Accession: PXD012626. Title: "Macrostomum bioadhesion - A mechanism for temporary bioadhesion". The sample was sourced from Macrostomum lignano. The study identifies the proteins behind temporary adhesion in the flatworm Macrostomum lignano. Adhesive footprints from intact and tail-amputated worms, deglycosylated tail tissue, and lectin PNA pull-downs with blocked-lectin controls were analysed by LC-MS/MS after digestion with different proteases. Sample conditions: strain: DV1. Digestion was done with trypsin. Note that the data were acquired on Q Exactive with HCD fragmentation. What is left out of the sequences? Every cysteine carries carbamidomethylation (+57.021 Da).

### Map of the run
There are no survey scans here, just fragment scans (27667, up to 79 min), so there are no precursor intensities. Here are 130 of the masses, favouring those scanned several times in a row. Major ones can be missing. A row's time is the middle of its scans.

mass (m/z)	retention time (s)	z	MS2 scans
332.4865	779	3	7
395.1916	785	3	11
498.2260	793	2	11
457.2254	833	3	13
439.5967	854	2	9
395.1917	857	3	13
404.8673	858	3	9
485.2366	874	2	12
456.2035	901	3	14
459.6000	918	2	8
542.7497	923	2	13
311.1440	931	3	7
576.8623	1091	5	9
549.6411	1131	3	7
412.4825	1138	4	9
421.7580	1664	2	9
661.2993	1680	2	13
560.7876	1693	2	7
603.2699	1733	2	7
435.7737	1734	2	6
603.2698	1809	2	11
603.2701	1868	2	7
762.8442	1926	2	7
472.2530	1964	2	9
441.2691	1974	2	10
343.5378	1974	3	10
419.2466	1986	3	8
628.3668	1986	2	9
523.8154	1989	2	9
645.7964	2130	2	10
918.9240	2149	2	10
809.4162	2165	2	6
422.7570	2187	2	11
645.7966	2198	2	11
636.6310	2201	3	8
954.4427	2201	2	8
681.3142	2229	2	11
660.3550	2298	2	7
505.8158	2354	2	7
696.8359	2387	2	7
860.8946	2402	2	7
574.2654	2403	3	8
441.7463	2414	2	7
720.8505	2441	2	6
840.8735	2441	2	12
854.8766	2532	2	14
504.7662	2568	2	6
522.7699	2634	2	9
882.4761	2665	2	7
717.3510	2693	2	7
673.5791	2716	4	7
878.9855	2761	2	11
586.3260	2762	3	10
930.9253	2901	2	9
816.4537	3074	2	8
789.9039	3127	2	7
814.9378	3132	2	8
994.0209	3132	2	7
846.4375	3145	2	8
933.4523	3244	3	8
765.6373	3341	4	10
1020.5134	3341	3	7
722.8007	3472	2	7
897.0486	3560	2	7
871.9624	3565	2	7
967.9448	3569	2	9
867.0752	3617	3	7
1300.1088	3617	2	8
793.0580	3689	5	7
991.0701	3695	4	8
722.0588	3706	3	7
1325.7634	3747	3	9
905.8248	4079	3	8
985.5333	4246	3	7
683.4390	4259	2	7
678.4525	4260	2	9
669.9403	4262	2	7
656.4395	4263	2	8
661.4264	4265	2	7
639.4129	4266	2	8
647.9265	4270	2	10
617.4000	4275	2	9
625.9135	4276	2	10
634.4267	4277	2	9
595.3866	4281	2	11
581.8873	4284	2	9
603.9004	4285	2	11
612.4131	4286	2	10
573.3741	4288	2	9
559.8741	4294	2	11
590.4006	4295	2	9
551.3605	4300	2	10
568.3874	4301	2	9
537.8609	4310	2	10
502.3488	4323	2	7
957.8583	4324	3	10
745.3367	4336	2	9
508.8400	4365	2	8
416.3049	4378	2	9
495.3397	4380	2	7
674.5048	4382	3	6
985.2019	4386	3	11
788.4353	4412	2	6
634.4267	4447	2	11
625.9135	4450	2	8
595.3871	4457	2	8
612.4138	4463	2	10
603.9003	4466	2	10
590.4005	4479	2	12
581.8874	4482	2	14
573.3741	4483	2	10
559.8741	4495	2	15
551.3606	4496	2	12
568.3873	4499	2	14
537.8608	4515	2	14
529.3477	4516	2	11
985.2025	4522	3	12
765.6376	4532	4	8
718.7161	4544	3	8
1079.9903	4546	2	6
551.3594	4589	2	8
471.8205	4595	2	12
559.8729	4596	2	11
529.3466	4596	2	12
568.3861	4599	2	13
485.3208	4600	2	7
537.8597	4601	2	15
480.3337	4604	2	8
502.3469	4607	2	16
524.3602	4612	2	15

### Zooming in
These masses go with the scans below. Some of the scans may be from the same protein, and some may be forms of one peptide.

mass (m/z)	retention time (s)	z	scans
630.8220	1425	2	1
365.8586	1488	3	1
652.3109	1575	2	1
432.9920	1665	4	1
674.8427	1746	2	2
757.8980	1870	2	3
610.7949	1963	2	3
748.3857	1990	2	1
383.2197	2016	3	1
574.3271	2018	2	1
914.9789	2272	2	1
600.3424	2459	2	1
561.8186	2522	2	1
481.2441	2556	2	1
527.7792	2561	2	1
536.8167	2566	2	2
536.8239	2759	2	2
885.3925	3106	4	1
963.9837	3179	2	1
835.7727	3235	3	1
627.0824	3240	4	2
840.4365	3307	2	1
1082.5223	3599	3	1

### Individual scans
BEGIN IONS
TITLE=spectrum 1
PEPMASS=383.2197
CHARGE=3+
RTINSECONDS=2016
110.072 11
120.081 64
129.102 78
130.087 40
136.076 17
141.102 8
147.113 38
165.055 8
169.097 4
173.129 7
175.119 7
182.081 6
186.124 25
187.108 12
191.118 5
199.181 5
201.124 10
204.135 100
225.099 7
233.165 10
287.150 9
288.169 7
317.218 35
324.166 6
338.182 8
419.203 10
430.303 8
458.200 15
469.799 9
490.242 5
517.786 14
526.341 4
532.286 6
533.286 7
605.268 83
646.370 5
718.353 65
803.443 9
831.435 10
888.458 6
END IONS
Peak labels: [(147.11, "y1"), (204.14, "y2"), (317.22, "y3"), (430.30, "y4"), (517.79, "y9 2+"), (532.29, "b4"), (718.35, "b6"), (831.44, "b7"), (129.10, "y1-H2O"), (130.09, "y1-NH3"), (186.12, "y2-H2O"), (187.11, "y2-NH3"), (233.17, "a2"), (803.44, "a7"), (419.20, "int(FRD)"), (458.20, "int(RDAD)"), (490.24, "int(FRDA)"), (120.08, "imm F")]
Sequence: LFRDADILGK
Confidence in the match: 99%
From: 10 kDa heat shock protein, mitochondrial (BOX15_Mlig015427g1, A0A267F8P0)

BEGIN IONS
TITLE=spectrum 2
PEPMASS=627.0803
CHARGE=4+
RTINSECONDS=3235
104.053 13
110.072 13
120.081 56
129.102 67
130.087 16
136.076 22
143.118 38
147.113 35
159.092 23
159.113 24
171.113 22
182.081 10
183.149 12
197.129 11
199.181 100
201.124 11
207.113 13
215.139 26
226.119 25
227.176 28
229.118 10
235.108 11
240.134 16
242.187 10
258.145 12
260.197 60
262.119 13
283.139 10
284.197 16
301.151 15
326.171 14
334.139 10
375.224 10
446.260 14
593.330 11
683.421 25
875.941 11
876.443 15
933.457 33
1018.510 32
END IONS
Peak labels: [(147.11, "y1"), (260.20, "y2"), (375.22, "y3"), (446.26, "y4"), (593.33, "y5"), (875.94, "y14 2+"), (933.46, "y15 2+"), (1018.51, "y17 2+"), (227.18, "b2"), (284.20, "b3"), (129.10, "y1-H2O"), (130.09, "y1-NH3"), (242.19, "y2-H2O"), (199.18, "a2"), (143.12, "int(LG-CO)"), (171.11, "int(LG)"), (201.12, "int(ID-CO)"), (229.12, "int(ID)"), (240.13, "int(LGS-H2O)"), (258.15, "int(LGS)"), (301.15, "int(GSVG)"), (334.14, "int(FAD)"), (120.08, "imm F"), (876.44, "y14 2+ isotope")]
Sequence: ILGSVGIDCEEDRLNKLFADLK
Confidence in the match: 90%
From: Large ribosomal subunit protein P2 (BOX15_Mlig002575g3, A0A267EDL6)

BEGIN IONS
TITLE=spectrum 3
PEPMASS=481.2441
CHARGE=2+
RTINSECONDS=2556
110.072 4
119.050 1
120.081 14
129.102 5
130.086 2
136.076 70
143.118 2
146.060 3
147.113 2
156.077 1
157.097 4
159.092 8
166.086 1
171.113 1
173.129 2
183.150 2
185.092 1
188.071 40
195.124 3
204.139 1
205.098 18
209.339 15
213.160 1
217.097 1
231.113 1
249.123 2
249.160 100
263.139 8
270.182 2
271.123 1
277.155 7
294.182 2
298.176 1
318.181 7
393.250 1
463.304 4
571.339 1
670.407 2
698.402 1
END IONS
Peak labels: nothing assigned
Sequence: unidentified

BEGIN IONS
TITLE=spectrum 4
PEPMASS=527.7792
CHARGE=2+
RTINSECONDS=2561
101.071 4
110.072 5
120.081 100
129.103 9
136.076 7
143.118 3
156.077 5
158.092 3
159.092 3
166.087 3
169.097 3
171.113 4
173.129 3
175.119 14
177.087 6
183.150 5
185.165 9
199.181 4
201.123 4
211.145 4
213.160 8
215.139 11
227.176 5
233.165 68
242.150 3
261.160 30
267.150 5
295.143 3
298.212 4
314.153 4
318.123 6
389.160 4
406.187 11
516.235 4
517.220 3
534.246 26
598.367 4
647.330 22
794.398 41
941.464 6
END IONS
Peak labels: [(175.12, "y1"), (406.19, "y3"), (534.25, "y4"), (647.33, "y5"), (794.40, "y6"), (941.46, "y7"), (261.16, "b2"), (158.09, "y1-NH3"), (318.12, "y2-NH3"), (389.16, "y3-NH3"), (516.24, "y4-H2O"), (517.22, "y4-NH3"), (233.17, "a2"), (242.15, "int(IQ)"), (267.15, "int(FF-CO)"), (295.14, "int(FF)"), (101.07, "imm Q"), (120.08, "imm F")]
Sequence: LFFIQACR
Confidence in the match: 95%
From: Caspase family p20 domain-containing protein (BOX15_Mlig002506g1, A0A267GCW3)

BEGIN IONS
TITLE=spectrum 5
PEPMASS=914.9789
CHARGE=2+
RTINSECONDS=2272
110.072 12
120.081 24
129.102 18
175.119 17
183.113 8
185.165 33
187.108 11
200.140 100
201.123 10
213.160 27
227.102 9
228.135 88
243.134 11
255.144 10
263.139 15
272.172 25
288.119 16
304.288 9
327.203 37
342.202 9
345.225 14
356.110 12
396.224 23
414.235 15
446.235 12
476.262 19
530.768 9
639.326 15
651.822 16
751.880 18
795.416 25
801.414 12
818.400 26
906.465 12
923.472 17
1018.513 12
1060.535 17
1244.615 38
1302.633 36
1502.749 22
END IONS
Peak labels: [(175.12, "y1"), (272.17, "y2"), (476.26, "y4"), (639.33, "y5"), (795.42, "y7"), (923.47, "y8"), (1060.54, "y9"), (530.77, "y9 2+"), (1302.63, "y12"), (651.82, "y12 2+"), (1502.75, "y14"), (751.88, "y14 2+"), (801.41, "y15 2+"), (228.14, "b2"), (327.20, "b3"), (414.24, "b4"), (255.14, "y2-NH3"), (396.22, "b4-H2O"), (200.14, "a2"), (183.11, "int(SI-H2O)"), (185.17, "int(LV-CO)"), (187.11, "int(VS)"), (201.12, "int(SI)"), (213.16, "int(LV)"), (263.14, "int(VY)"), (110.07, "imm H"), (120.08, "imm F")]
Sequence: NLVSIGGQHQGVYGFPR
Confidence in the match: 99%
From: Uncharacterized protein (BOX15_Mlig029227g3, A0A267F7C5)

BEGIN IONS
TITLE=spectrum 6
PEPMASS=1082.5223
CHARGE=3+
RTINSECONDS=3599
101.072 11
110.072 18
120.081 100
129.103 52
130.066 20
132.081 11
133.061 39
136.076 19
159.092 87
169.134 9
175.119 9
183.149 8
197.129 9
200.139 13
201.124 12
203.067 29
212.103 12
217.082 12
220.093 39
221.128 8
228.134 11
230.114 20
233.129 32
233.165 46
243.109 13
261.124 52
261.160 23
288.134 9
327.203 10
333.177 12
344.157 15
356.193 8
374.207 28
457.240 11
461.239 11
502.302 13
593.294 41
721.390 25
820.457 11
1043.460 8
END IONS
Peak labels: [(133.06, "y1"), (220.09, "y2"), (333.18, "y3"), (593.29, "y5"), (721.39, "y6"), (820.46, "y7"), (261.16, "b2"), (1043.46, "b9"), (203.07, "y2-NH3"), (233.17, "a2"), (200.14, "int(NI-CO)"), (201.12, "int(LS)"), (212.10, "int(TQ-H2O)"), (217.08, "int(TD)"), (228.13, "int(NI)"), (230.11, "int(TQ)"), (233.13, "int(PY-CO)"), (243.11, "int(QN)"), (261.12, "int(PY)"), (288.13, "int(TW)"), (327.20, "int(NIV)"), (344.16, "int(TQN)"), (356.19, "int(QNI)"), (374.21, "int(PYL)"), (457.24, "int(TQNI)"), (461.24, "int(PYLS)"), (502.30, "int(KPYL)"), (101.07, "imm Q"), (110.07, "imm H"), (120.08, "imm F"), (136.08, "imm Y"), (159.09, "imm W")]
Sequence: FLACEGDHLQFTDTWFTQNIVKPYLSN at M+1
Confidence in the match: 85%
From: Uncharacterized protein (BOX15_Mlig029227g3, A0A267F7C5)

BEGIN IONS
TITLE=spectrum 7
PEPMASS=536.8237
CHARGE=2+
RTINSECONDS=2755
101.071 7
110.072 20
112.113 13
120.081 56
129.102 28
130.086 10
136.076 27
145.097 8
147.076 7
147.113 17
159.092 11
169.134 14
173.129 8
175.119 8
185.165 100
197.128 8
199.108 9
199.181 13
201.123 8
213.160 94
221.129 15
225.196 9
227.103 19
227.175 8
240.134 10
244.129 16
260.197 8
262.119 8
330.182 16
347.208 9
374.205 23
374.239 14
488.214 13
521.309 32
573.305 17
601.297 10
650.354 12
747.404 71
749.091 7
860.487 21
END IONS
Peak labels: [(147.11, "y1"), (260.20, "y2"), (374.24, "y4"), (521.31, "y5"), (650.35, "y6"), (747.40, "y7"), (374.21, "y7 2+"), (860.49, "y8"), (213.16, "b2"), (129.10, "y1-H2O"), (130.09, "y1-NH3"), (185.17, "a2"), (199.11, "int(PE-CO)"), (199.18, "int(LL-CO)"), (227.10, "int(PE)"), (227.18, "int(LL)"), (262.12, "int(FGG)"), (488.21, "int(PEFGG)"), (601.30, "int(PEFGGI)"), (120.08, "imm F")]
Sequence: VLLPEFGGIK
Confidence in the match: 99%
From: a variant or close relative of 10 kDa heat shock protein, mitochondrial (BOX15_Mlig015427g1, A0A267F8P0)

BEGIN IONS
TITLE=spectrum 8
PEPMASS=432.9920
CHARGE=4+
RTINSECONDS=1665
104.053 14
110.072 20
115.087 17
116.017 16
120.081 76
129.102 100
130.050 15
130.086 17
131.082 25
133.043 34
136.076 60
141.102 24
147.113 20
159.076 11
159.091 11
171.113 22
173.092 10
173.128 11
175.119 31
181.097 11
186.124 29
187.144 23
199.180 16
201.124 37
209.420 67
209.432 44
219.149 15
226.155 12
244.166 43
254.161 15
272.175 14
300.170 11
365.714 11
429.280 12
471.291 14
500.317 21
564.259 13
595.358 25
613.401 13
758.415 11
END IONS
Peak labels: [(147.11, "y1"), (244.17, "y2"), (429.28, "y4"), (500.32, "y5"), (613.40, "y6"), (595.36, "b5"), (758.42, "b6"), (129.10, "y1-H2O"), (130.09, "y1-NH3"), (226.16, "y2-H2O"), (199.18, "a2"), (133.04, "imm C(cam)"), (136.08, "imm Y")]
Sequence: LLRPDYCPTLAGKPK
Confidence in the match: 99%
From: Caspase family p20 domain-containing protein (BOX15_Mlig002506g1, A0A267GCW3)

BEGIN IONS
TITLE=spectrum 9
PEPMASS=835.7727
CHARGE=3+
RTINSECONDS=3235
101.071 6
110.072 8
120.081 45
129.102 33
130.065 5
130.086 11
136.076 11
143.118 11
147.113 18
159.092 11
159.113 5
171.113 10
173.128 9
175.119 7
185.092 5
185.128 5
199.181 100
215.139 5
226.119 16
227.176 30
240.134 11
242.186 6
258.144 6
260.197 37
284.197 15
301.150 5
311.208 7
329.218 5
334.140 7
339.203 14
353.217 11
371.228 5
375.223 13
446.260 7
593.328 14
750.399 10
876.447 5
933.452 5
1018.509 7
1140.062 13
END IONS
Same neutral mass as scan 2, at another charge and at about the same time. The peaks in common include that scan's b3, y1, y2, y3, y4, y5, y15 2+ and y17 2+.
Peak labels: [(147.11, "y1"), (260.20, "y2"), (375.22, "y3"), (446.26, "y4"), (593.33, "y5"), (933.45, "y15 2+"), (1018.51, "y17 2+"), (1140.06, "y20 2+"), (227.18, "b2"), (284.20, "b3"), (371.23, "b4"), (129.10, "y1-H2O"), (130.09, "y1-NH3"), (242.19, "y2-H2O"), (353.22, "b4-H2O"), (199.18, "a2"), (143.12, "int(LG-CO)"), (171.11, "int(LG)"), (240.13, "int(LGS-H2O)"), (258.14, "int(LGS)"), (301.15, "int(GSVG)"), (334.14, "int(FAD)"), (120.08, "imm F")]
Sequence: ILGSVGIDCEEDRLNKLFADLK
Confidence in the match: 90%
From: Large ribosomal subunit protein P2 (BOX15_Mlig002575g3, A0A267EDL6)

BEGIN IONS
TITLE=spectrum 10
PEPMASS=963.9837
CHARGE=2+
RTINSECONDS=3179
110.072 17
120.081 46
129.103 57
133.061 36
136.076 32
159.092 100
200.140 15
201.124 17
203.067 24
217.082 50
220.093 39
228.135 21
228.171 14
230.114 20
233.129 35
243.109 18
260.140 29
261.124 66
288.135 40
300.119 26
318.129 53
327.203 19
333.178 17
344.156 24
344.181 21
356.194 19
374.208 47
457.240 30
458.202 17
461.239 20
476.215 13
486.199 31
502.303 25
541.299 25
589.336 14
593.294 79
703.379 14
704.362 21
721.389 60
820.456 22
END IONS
Peak labels: [(133.06, "y1"), (220.09, "y2"), (333.18, "y3"), (593.29, "y5"), (721.39, "y6"), (820.46, "y7"), (217.08, "b2"), (318.13, "b3"), (203.07, "y2-NH3"), (703.38, "y6-H2O"), (704.36, "y6-NH3"), (300.12, "b3-H2O"), (486.20, "b4-H2O"), (200.14, "int(NI-CO)"), (201.12, "int(LS)"), (228.14, "int(NI)"), (228.17, "int(VK)"), (230.11, "int(TQ)"), (233.13, "int(PY-CO)"), (243.11, "int(QN)"), (260.14, "int(TW-CO)"), (261.12, "int(PY)"), (288.14, "int(TW)"), (327.20, "int(NIV)"), (344.16, "int(TQN)"), (356.19, "int(QNI)"), (374.21, "int(PYL)"), (457.24, "int(TQNI)"), (461.24, "int(PYLS)"), (502.30, "int(KPYL)"), (120.08, "imm F"), (136.08, "imm Y"), (159.09, "imm W")]
Sequence: TDTWFTQNIVKPYLSN
Confidence in the match: 99%
From: Uncharacterized protein (BOX15_Mlig029227g3, A0A267F7C5)

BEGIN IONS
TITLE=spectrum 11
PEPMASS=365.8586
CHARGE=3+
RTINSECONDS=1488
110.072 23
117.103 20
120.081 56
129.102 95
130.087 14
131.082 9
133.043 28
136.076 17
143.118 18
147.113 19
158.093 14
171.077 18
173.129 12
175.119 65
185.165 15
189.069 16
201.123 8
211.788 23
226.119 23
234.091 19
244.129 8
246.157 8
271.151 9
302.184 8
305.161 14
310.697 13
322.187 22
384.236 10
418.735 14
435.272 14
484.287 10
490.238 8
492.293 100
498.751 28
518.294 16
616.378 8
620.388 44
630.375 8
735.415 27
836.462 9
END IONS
Peak labels: [(147.11, "y1"), (836.46, "y7"), (418.74, "y7 2+"), (498.75, "y8 2+"), (244.13, "b4 2+"), (129.10, "y1-H2O"), (130.09, "y1-NH3"), (490.24, "y8-NH3 2+"), (133.04, "imm C(cam)"), (136.08, "imm Y")]
Sequence: VCARYVAEK
Confidence in the match: 90%
From: SEC7 domain-containing protein (A0A1I8FUE3)

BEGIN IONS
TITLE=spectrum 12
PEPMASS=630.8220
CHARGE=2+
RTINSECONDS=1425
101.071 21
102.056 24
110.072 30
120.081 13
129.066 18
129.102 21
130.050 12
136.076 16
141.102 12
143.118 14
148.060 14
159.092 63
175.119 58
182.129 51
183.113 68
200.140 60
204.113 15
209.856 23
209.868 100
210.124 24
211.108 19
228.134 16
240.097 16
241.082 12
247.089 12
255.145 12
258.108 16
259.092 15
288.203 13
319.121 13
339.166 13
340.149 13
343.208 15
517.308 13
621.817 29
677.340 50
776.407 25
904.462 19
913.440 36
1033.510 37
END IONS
Peak labels: [(175.12, "y1"), (288.20, "y2"), (517.31, "y4"), (677.34, "y5"), (776.41, "y6"), (904.46, "y7"), (1033.51, "y8"), (228.13, "b2"), (210.12, "b2-H2O"), (211.11, "b2-NH3"), (339.17, "b3-H2O"), (340.15, "b3-NH3"), (101.07, "a1"), (200.14, "a2"), (621.82, "precursor-H2O 2+"), (102.06, "imm E")]
Sequence: QVEQVCQTIR
Confidence in the match: 99%
From: Uncharacterized protein (BOX15_Mlig029227g3, A0A267F7C5)

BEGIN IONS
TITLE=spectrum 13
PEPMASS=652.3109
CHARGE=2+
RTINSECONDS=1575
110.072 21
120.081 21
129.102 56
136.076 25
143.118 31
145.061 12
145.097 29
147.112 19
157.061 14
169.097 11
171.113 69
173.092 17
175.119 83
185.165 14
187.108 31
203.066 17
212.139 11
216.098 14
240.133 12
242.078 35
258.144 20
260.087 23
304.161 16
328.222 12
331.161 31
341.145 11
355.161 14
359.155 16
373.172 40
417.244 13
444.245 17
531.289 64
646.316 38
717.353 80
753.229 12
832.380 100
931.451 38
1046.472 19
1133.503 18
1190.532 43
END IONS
Peak labels: [(175.12, "y1"), (304.16, "y2"), (417.24, "y3"), (531.29, "y4"), (646.32, "y5"), (717.35, "y6"), (832.38, "y7"), (931.45, "y8"), (1046.47, "y9"), (1133.50, "y10"), (1190.53, "y11"), (171.11, "b2"), (258.14, "b3"), (373.17, "b4"), (240.13, "b3-H2O"), (355.16, "b4-H2O"), (143.12, "a2"), (145.06, "int(GS)"), (203.07, "int(SD)"), (242.08, "int(GSD-H2O)"), (260.09, "int(GSD)"), (359.16, "int(GSDV)")]
Sequence: IGSDVDADNLER
Confidence in the match: 99%
From: Caspase family p20 domain-containing protein (BOX15_Mlig002506g1, A0A267GCW3)

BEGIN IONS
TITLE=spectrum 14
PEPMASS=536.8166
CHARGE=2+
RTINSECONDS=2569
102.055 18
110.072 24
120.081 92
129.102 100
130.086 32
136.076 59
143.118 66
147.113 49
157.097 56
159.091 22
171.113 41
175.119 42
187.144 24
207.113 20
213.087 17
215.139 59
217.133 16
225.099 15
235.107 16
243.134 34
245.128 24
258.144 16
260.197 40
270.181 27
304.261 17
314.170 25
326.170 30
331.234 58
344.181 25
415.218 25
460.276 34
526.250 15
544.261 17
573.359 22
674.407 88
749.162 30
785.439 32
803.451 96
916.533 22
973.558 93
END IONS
Peak labels: [(147.11, "y1"), (260.20, "y2"), (331.23, "y3"), (460.28, "y4"), (573.36, "y5"), (674.41, "y6"), (803.45, "y7"), (916.53, "y8"), (973.56, "y9"), (157.10, "b2"), (270.18, "b3"), (130.09, "y1-NH3"), (785.44, "y7-H2O"), (129.10, "a2"), (143.12, "int(GL-CO)"), (171.11, "int(GL)"), (187.14, "int(TL-CO)"), (215.14, "int(TL)"), (243.13, "int(LE)"), (314.17, "int(LEA)"), (326.17, "int(LET-H2O)"), (344.18, "int(LET)"), (415.22, "int(TLEA)"), (102.06, "imm E")]
Sequence: VGLETLEALK
Confidence in the match: 99%
From: Peptidase_M14 domain-containing protein (A0A1I8I7F6)

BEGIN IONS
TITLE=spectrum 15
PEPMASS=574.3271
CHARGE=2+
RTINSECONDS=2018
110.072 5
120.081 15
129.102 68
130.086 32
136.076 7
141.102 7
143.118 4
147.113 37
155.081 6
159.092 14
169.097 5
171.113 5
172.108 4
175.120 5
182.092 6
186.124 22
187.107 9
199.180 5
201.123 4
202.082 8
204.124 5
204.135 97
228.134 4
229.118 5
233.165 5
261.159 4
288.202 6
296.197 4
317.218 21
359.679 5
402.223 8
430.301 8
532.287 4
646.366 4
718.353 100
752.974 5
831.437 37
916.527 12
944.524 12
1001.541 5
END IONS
Same neutral mass as scan 1, in a different charge state and at about the same time. Shared peaks include scan 1's b4, b6, b7, y1, y2, y3 and y4.
Peak labels: [(147.11, "y1"), (204.14, "y2"), (317.22, "y3"), (430.30, "y4"), (261.16, "b2"), (532.29, "b4"), (718.35, "b6"), (359.68, "b6 2+"), (831.44, "b7"), (944.52, "b8"), (1001.54, "b9"), (129.10, "y1-H2O"), (130.09, "y1-NH3"), (186.12, "y2-H2O"), (187.11, "y2-NH3"), (233.17, "a2"), (916.53, "a8"), (143.12, "int(LG-CO)"), (171.11, "int(LG)"), (201.12, "int(DI-CO)"), (229.12, "int(DI)"), (120.08, "imm F")]
Sequence: LFRDADILGK
Confidence in the match: 99%
From: 10 kDa heat shock protein, mitochondrial (BOX15_Mlig015427g1, A0A267F8P0)

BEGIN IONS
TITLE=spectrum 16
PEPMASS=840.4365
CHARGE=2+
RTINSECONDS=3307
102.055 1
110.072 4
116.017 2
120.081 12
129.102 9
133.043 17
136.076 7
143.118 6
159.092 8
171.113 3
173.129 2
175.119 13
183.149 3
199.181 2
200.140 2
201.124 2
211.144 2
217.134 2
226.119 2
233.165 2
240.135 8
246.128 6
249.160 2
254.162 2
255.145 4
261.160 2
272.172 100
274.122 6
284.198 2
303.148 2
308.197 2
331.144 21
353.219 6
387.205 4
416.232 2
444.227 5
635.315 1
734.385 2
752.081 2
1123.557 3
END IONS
Peak labels: [(175.12, "y1"), (272.17, "y2"), (635.32, "y5"), (734.39, "y6"), (1123.56, "y9"), (171.11, "b2"), (331.14, "b3"), (444.23, "b4"), (254.16, "y2-H2O"), (255.15, "y2-NH3"), (143.12, "a2"), (303.15, "a3"), (416.23, "a4"), (173.13, "int(VT-CO)"), (201.12, "int(VT)"), (233.17, "int(IF-CO)"), (246.13, "int(LC-CO)"), (261.16, "int(IF)"), (274.12, "int(LC)"), (387.21, "int(LCL)"), (120.08, "imm F"), (133.04, "imm C(cam)")]
Sequence: GLCLIFNQVTFDPR
Confidence in the match: 90%
From: Caspase family p20 domain-containing protein (BOX15_Mlig002506g1, A0A267GCW3)

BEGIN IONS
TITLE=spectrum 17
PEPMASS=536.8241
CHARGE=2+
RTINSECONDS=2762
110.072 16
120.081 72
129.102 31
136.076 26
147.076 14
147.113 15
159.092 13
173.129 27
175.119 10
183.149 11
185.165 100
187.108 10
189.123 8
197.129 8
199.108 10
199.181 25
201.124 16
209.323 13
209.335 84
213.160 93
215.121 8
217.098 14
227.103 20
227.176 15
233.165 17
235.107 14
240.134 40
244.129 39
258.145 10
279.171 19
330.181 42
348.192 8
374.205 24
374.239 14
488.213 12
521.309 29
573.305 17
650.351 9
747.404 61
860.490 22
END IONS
Same precursor as scan 7 and at about the same time. The peaks in common include that scan's b2, y1, y4, y5, y6, y7, y7 2+ and y8.
Peak labels: [(147.11, "y1"), (374.24, "y4"), (521.31, "y5"), (650.35, "y6"), (747.40, "y7"), (374.21, "y7 2+"), (860.49, "y8"), (213.16, "b2"), (129.10, "y1-H2O"), (185.17, "a2"), (199.11, "int(PE-CO)"), (199.18, "int(LL-CO)"), (227.10, "int(PE)"), (227.18, "int(LL)"), (488.21, "int(PEFGG)"), (120.08, "imm F")]
Sequence: VLLPEFGGIK
Confidence in the match: 99%
From: a variant or close relative of 10 kDa heat shock protein, mitochondrial (BOX15_Mlig015427g1, A0A267F8P0)

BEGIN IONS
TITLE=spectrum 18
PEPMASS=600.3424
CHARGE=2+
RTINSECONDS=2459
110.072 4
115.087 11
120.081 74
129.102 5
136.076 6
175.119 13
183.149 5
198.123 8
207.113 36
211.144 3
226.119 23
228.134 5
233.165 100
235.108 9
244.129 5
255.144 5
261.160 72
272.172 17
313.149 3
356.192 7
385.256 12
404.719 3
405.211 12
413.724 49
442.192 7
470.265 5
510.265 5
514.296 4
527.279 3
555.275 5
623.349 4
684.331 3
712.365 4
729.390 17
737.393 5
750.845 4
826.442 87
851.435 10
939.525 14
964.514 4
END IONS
Peak labels: [(175.12, "y1"), (272.17, "y2"), (385.26, "y3"), (514.30, "y4"), (729.39, "y6"), (826.44, "y7"), (413.72, "y7 2+"), (939.53, "y8"), (470.27, "y8 2+"), (261.16, "b2"), (255.14, "y2-NH3"), (712.37, "y6-NH3"), (356.19, "y6-H2O 2+"), (404.72, "y7-H2O 2+"), (405.21, "y7-NH3 2+"), (233.17, "a2"), (183.15, "int(LP-CO)"), (198.12, "int(PQ-CO)"), (211.14, "int(LP)"), (226.12, "int(PQ)"), (313.15, "int(PQS)"), (442.19, "int(PQSE)"), (555.28, "int(PQSEI)"), (120.08, "imm F")]
Sequence: FLLPQSEIPR
Confidence in the match: 99%
From: Peptidase_M14 domain-containing protein (A0A1I8I7F6)

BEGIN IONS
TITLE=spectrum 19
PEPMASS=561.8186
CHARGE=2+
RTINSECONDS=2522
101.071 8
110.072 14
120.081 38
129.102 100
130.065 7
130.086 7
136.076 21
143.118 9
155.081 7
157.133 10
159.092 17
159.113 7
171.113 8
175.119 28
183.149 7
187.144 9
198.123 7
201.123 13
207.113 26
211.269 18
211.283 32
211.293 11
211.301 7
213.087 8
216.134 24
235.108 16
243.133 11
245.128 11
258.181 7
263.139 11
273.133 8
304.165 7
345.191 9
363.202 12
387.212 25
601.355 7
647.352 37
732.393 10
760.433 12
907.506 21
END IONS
Peak labels: [(175.12, "y1"), (647.35, "y5"), (760.43, "y6"), (907.51, "y7"), (216.13, "b2"), (363.20, "b3"), (198.12, "b2-H2O"), (345.19, "b3-H2O"), (120.08, "imm F")]
Sequence: SKFLPLFDR
Confidence in the match: 99%
From: 10 kDa heat shock protein, mitochondrial (BOX15_Mlig015427g1, A0A267F8P0)

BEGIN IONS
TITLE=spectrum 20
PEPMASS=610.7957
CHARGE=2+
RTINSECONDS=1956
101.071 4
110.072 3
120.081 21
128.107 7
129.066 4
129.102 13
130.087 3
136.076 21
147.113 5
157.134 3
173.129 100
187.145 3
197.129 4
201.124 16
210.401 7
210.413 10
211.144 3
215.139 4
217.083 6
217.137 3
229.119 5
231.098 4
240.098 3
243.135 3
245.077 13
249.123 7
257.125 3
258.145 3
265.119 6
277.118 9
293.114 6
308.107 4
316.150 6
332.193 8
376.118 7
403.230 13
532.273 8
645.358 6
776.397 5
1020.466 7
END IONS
Peak labels: [(147.11, "y1"), (332.19, "y3"), (403.23, "y4"), (532.27, "y5"), (645.36, "y6"), (776.40, "y7"), (1020.47, "y9"), (201.12, "b2"), (316.15, "b3"), (129.10, "y1-H2O"), (130.09, "y1-NH3"), (258.15, "y2-NH3"), (173.13, "a2"), (129.07, "int(AG)"), (215.14, "int(IE-CO)"), (217.08, "int(DE-CO)"), (229.12, "int(ID)"), (243.14, "int(IE)"), (245.08, "int(DE)"), (257.13, "int(AGQ)"), (376.12, "int(DEM)"), (101.07, "imm Q")]
Sequence: SIDEMIEAGQK
Confidence in the match: 99%
From: Large ribosomal subunit protein P2 (BOX15_Mlig002575g3, A0A267EDL6)

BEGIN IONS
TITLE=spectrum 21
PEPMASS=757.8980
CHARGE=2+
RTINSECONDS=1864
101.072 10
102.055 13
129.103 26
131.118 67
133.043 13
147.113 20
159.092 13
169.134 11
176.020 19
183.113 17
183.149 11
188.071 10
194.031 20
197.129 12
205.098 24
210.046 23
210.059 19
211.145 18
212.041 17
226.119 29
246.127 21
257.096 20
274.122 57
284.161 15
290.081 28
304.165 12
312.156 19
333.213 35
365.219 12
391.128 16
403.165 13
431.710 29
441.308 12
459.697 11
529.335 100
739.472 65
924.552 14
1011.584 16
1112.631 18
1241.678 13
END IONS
Peak labels: [(147.11, "y1"), (333.21, "y3"), (529.34, "y5"), (739.47, "y7"), (924.55, "y9"), (1011.58, "y10"), (1112.63, "y11"), (1241.68, "y12"), (274.12, "b2"), (403.17, "b3"), (129.10, "y1-H2O"), (246.13, "a2"), (169.13, "int(PV-CO)"), (183.15, "int(PL-CO)"), (197.13, "int(PV)"), (211.15, "int(PL)"), (226.12, "int(QP)"), (284.16, "int(PVS)"), (290.08, "int(CE)"), (391.13, "int(CET)"), (101.07, "imm Q"), (102.06, "imm E"), (133.04, "imm C(cam)")]
Sequence: LCETSGQPLPVSVK
Confidence in the match: 99%
From: 10 kDa heat shock protein, mitochondrial (BOX15_Mlig015427g1, A0A267F8P0)

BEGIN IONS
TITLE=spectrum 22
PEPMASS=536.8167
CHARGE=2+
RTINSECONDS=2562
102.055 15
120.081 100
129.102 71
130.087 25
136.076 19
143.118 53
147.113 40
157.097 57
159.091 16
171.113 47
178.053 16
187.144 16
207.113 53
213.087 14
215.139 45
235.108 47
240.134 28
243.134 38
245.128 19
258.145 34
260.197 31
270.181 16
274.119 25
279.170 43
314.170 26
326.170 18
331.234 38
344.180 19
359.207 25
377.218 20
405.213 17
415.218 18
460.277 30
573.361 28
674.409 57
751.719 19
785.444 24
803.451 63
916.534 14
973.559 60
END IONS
The same precursor as scan 14 and at about the same time. The peaks in common include that scan's y2, y3, y4, y5, y6, y7, y8 and y9.
Peak labels: [(147.11, "y1"), (260.20, "y2"), (331.23, "y3"), (460.28, "y4"), (573.36, "y5"), (674.41, "y6"), (803.45, "y7"), (916.53, "y8"), (973.56, "y9"), (157.10, "b2"), (270.18, "b3"), (130.09, "y1-NH3"), (785.44, "y7-H2O"), (129.10, "a2"), (143.12, "int(GL-CO)"), (171.11, "int(GL)"), (187.14, "int(TL-CO)"), (215.14, "int(TL)"), (243.13, "int(LE)"), (314.17, "int(LEA)"), (326.17, "int(LET-H2O)"), (344.18, "int(LET)"), (415.22, "int(TLEA)"), (102.06, "imm E")]
Sequence: VGLETLEALK
Confidence in the match: 99%
From: Peptidase_M14 domain-containing protein (A0A1I8I7F6)

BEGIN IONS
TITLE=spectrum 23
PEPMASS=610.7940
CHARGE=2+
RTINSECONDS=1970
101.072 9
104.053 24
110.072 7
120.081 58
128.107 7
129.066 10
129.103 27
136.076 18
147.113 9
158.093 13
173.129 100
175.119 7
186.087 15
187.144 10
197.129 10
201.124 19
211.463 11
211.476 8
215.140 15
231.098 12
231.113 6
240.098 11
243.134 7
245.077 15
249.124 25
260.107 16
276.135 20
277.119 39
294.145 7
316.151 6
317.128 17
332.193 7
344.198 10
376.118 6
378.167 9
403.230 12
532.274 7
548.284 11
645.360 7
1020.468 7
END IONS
The same precursor as scan 20 and at about the same time. The peaks in common include that scan's b2, b3, y1, y3, y4, y5, y6 and y9.
Peak labels: [(147.11, "y1"), (332.19, "y3"), (403.23, "y4"), (532.27, "y5"), (645.36, "y6"), (1020.47, "y9"), (201.12, "b2"), (316.15, "b3"), (129.10, "y1-H2O"), (173.13, "a2"), (376.12, "int(DEM)"), (101.07, "imm Q"), (104.05, "imm M")]
Sequence: SIDEMIEAGQK
Confidence in the match: 99%
From: Large ribosomal subunit protein P2 (BOX15_Mlig002575g3, A0A267EDL6)

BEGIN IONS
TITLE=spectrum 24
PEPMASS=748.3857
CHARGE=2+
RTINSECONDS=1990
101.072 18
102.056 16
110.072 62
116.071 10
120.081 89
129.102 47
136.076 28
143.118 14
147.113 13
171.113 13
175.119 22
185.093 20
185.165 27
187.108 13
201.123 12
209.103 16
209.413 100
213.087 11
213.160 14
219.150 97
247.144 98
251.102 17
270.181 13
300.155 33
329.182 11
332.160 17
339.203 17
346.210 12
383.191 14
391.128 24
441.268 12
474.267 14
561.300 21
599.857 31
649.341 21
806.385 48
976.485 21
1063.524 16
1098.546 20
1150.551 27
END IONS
Peak labels: [(147.11, "y1"), (474.27, "y5"), (561.30, "y6"), (806.39, "y9"), (976.49, "y11"), (1063.52, "y12"), (247.14, "b2"), (346.21, "b3"), (1150.55, "b13"), (129.10, "y1-H2O"), (201.12, "y2-NH3"), (329.18, "y3-NH3"), (219.15, "a2"), (143.12, "int(GL-CO)"), (171.11, "int(GL)"), (187.11, "int(VS)"), (101.07, "imm Q"), (120.08, "imm F")]
Sequence: VFVSSGLGGMSGAQAK
Confidence in the match: 99%
From: urocanate hydratase (A0A1I8I9S7)

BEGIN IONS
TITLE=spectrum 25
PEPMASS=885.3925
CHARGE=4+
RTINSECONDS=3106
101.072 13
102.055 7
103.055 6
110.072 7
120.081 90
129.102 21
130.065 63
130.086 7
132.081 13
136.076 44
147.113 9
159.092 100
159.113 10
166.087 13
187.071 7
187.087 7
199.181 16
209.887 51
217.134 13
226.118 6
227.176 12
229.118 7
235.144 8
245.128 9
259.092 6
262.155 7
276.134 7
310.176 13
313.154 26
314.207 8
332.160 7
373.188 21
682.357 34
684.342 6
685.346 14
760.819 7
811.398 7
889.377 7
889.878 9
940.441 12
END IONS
Peak labels: nothing assigned
Sequence: no peptide assigned

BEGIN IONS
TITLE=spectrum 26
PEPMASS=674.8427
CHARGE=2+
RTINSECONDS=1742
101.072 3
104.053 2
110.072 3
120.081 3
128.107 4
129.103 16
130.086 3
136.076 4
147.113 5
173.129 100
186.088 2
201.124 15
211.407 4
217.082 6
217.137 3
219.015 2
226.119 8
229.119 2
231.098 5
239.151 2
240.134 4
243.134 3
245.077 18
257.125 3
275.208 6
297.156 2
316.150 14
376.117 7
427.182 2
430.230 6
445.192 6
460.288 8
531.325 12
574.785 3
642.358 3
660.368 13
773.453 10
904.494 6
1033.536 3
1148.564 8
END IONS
Against scan 20, the neutral mass is about 128.09 Da heavier. The peaks in common include that scan's b2, b3 and y1. Shifted by that mass: scan 20's y3 to 460.29 (y4 here), y4 to 531.33 (y5 here), y5 to 660.37 (y6 here), y6 to 773.45 (y7 here), y7 to 904.49 (y8 here).
Peak labels: [(147.11, "y1"), (275.21, "y2"), (460.29, "y4"), (531.33, "y5"), (660.37, "y6"), (773.45, "y7"), (904.49, "y8"), (1033.54, "y9"), (1148.56, "y10"), (574.79, "y10 2+"), (201.12, "b2"), (316.15, "b3"), (445.19, "b4"), (129.10, "y1-H2O"), (130.09, "y1-NH3"), (642.36, "y6-H2O"), (427.18, "b4-H2O"), (173.13, "a2"), (186.09, "int(GQ)"), (217.08, "int(DE-CO)"), (229.12, "int(ID)"), (243.13, "int(IE)"), (245.08, "int(DE)"), (257.13, "int(AGQ)"), (376.12, "int(DEM)"), (101.07, "imm Q"), (104.05, "imm M")]
Sequence: SIDEMIEAGQKK
Confidence in the match: 99%
From: Large ribosomal subunit protein P2 (BOX15_Mlig002575g3, A0A267EDL6)

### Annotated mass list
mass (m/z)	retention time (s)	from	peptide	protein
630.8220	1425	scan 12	QVEQVCQTIR	Uncharacterized protein (A0A267F7C5)
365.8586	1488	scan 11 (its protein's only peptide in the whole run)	VCARYVAEK	SEC7 domain-containing protein (A0A1I8FUE3) (rests on one peptide)
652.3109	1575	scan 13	IGSDVDADNLER	Caspase family p20 domain-containing protein (A0A267GCW3)
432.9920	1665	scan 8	LLRPDYCPTLAGKPK	Caspase family p20 domain-containing protein (A0A267GCW3)
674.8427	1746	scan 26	SIDEMIEAGQKK	Large ribosomal subunit protein P2 (A0A267EDL6)
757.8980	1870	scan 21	LCETSGQPLPVSVK	10 kDa heat shock protein, mitochondrial (A0A267F8P0)
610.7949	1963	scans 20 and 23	SIDEMIEAGQK	Large ribosomal subunit protein P2 (A0A267EDL6)
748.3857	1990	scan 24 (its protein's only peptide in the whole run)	VFVSSGLGGMSGAQAK	urocanate hydratase (A0A1I8I9S7) (rests on one peptide)
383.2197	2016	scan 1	LFRDADILGK	10 kDa heat shock protein, mitochondrial (A0A267F8P0)
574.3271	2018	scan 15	LFRDADILGK	10 kDa heat shock protein, mitochondrial (A0A267F8P0)
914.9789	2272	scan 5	NLVSIGGQHQGVYGFPR	Uncharacterized protein (A0A267F7C5)
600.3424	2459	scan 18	FLLPQSEIPR	Peptidase_M14 domain-containing protein (A0A1I8I7F6)
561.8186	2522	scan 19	SKFLPLFDR	10 kDa heat shock protein, mitochondrial (A0A267F8P0)
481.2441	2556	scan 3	unknown	-
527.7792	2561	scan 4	LFFIQACR	Caspase family p20 domain-containing protein (A0A267GCW3)
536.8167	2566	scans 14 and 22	VGLETLEALK	Peptidase_M14 domain-containing protein (A0A1I8I7F6)
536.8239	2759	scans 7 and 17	VLLPEFGGIK	a variant or close relative of 10 kDa heat shock protein, mitochondrial (A0A267F8P0)
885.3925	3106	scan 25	unknown	-
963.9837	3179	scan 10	TDTWFTQNIVKPYLSN	Uncharacterized protein (A0A267F7C5)
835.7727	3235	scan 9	ILGSVGIDCEEDRLNKLFADLK	Large ribosomal subunit protein P2 (A0A267EDL6)
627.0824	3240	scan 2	ILGSVGIDCEEDRLNKLFADLK	Large ribosomal subunit protein P2 (A0A267EDL6)
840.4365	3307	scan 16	GLCLIFNQVTFDPR	Caspase family p20 domain-containing protein (A0A267GCW3)
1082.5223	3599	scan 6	FLACEGDHLQFTDTWFTQNIVKPYLSN at M+1	Uncharacterized protein (A0A267F7C5)

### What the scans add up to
- Scans 1, 7, 15, 17, 19 and 21: 4 peptides of 10 kDa heat shock protein, mitochondrial (BOX15_Mlig015427g1, A0A267F8P0) or of its close relatives.
- Scans 2, 9, 20, 23 and 26: 3 peptides of Large ribosomal subunit protein P2 (BOX15_Mlig002575g3, A0A267EDL6). These scans cover residues 25-46 and 49-60 of its 111 residues.
- Scans 4, 8, 13 and 16: 4 peptides of Caspase family p20 domain-containing protein (BOX15_Mlig002506g1, A0A267GCW3). These scans cover residues 58-71, 78-89 and 155-177 of its 298 residues.
- Scans 5, 6, 10 and 12: 4 peptides of Uncharacterized protein (BOX15_Mlig029227g3, A0A267F7C5). These scans cover residues 80-89, 124-140 and 271-297 of its 297 residues.
- Scans 14, 18 and 22: 2 peptides of Peptidase_M14 domain-containing protein (A0A1I8I7F6). These scans cover residues 1056-1075 of its 1774 residues.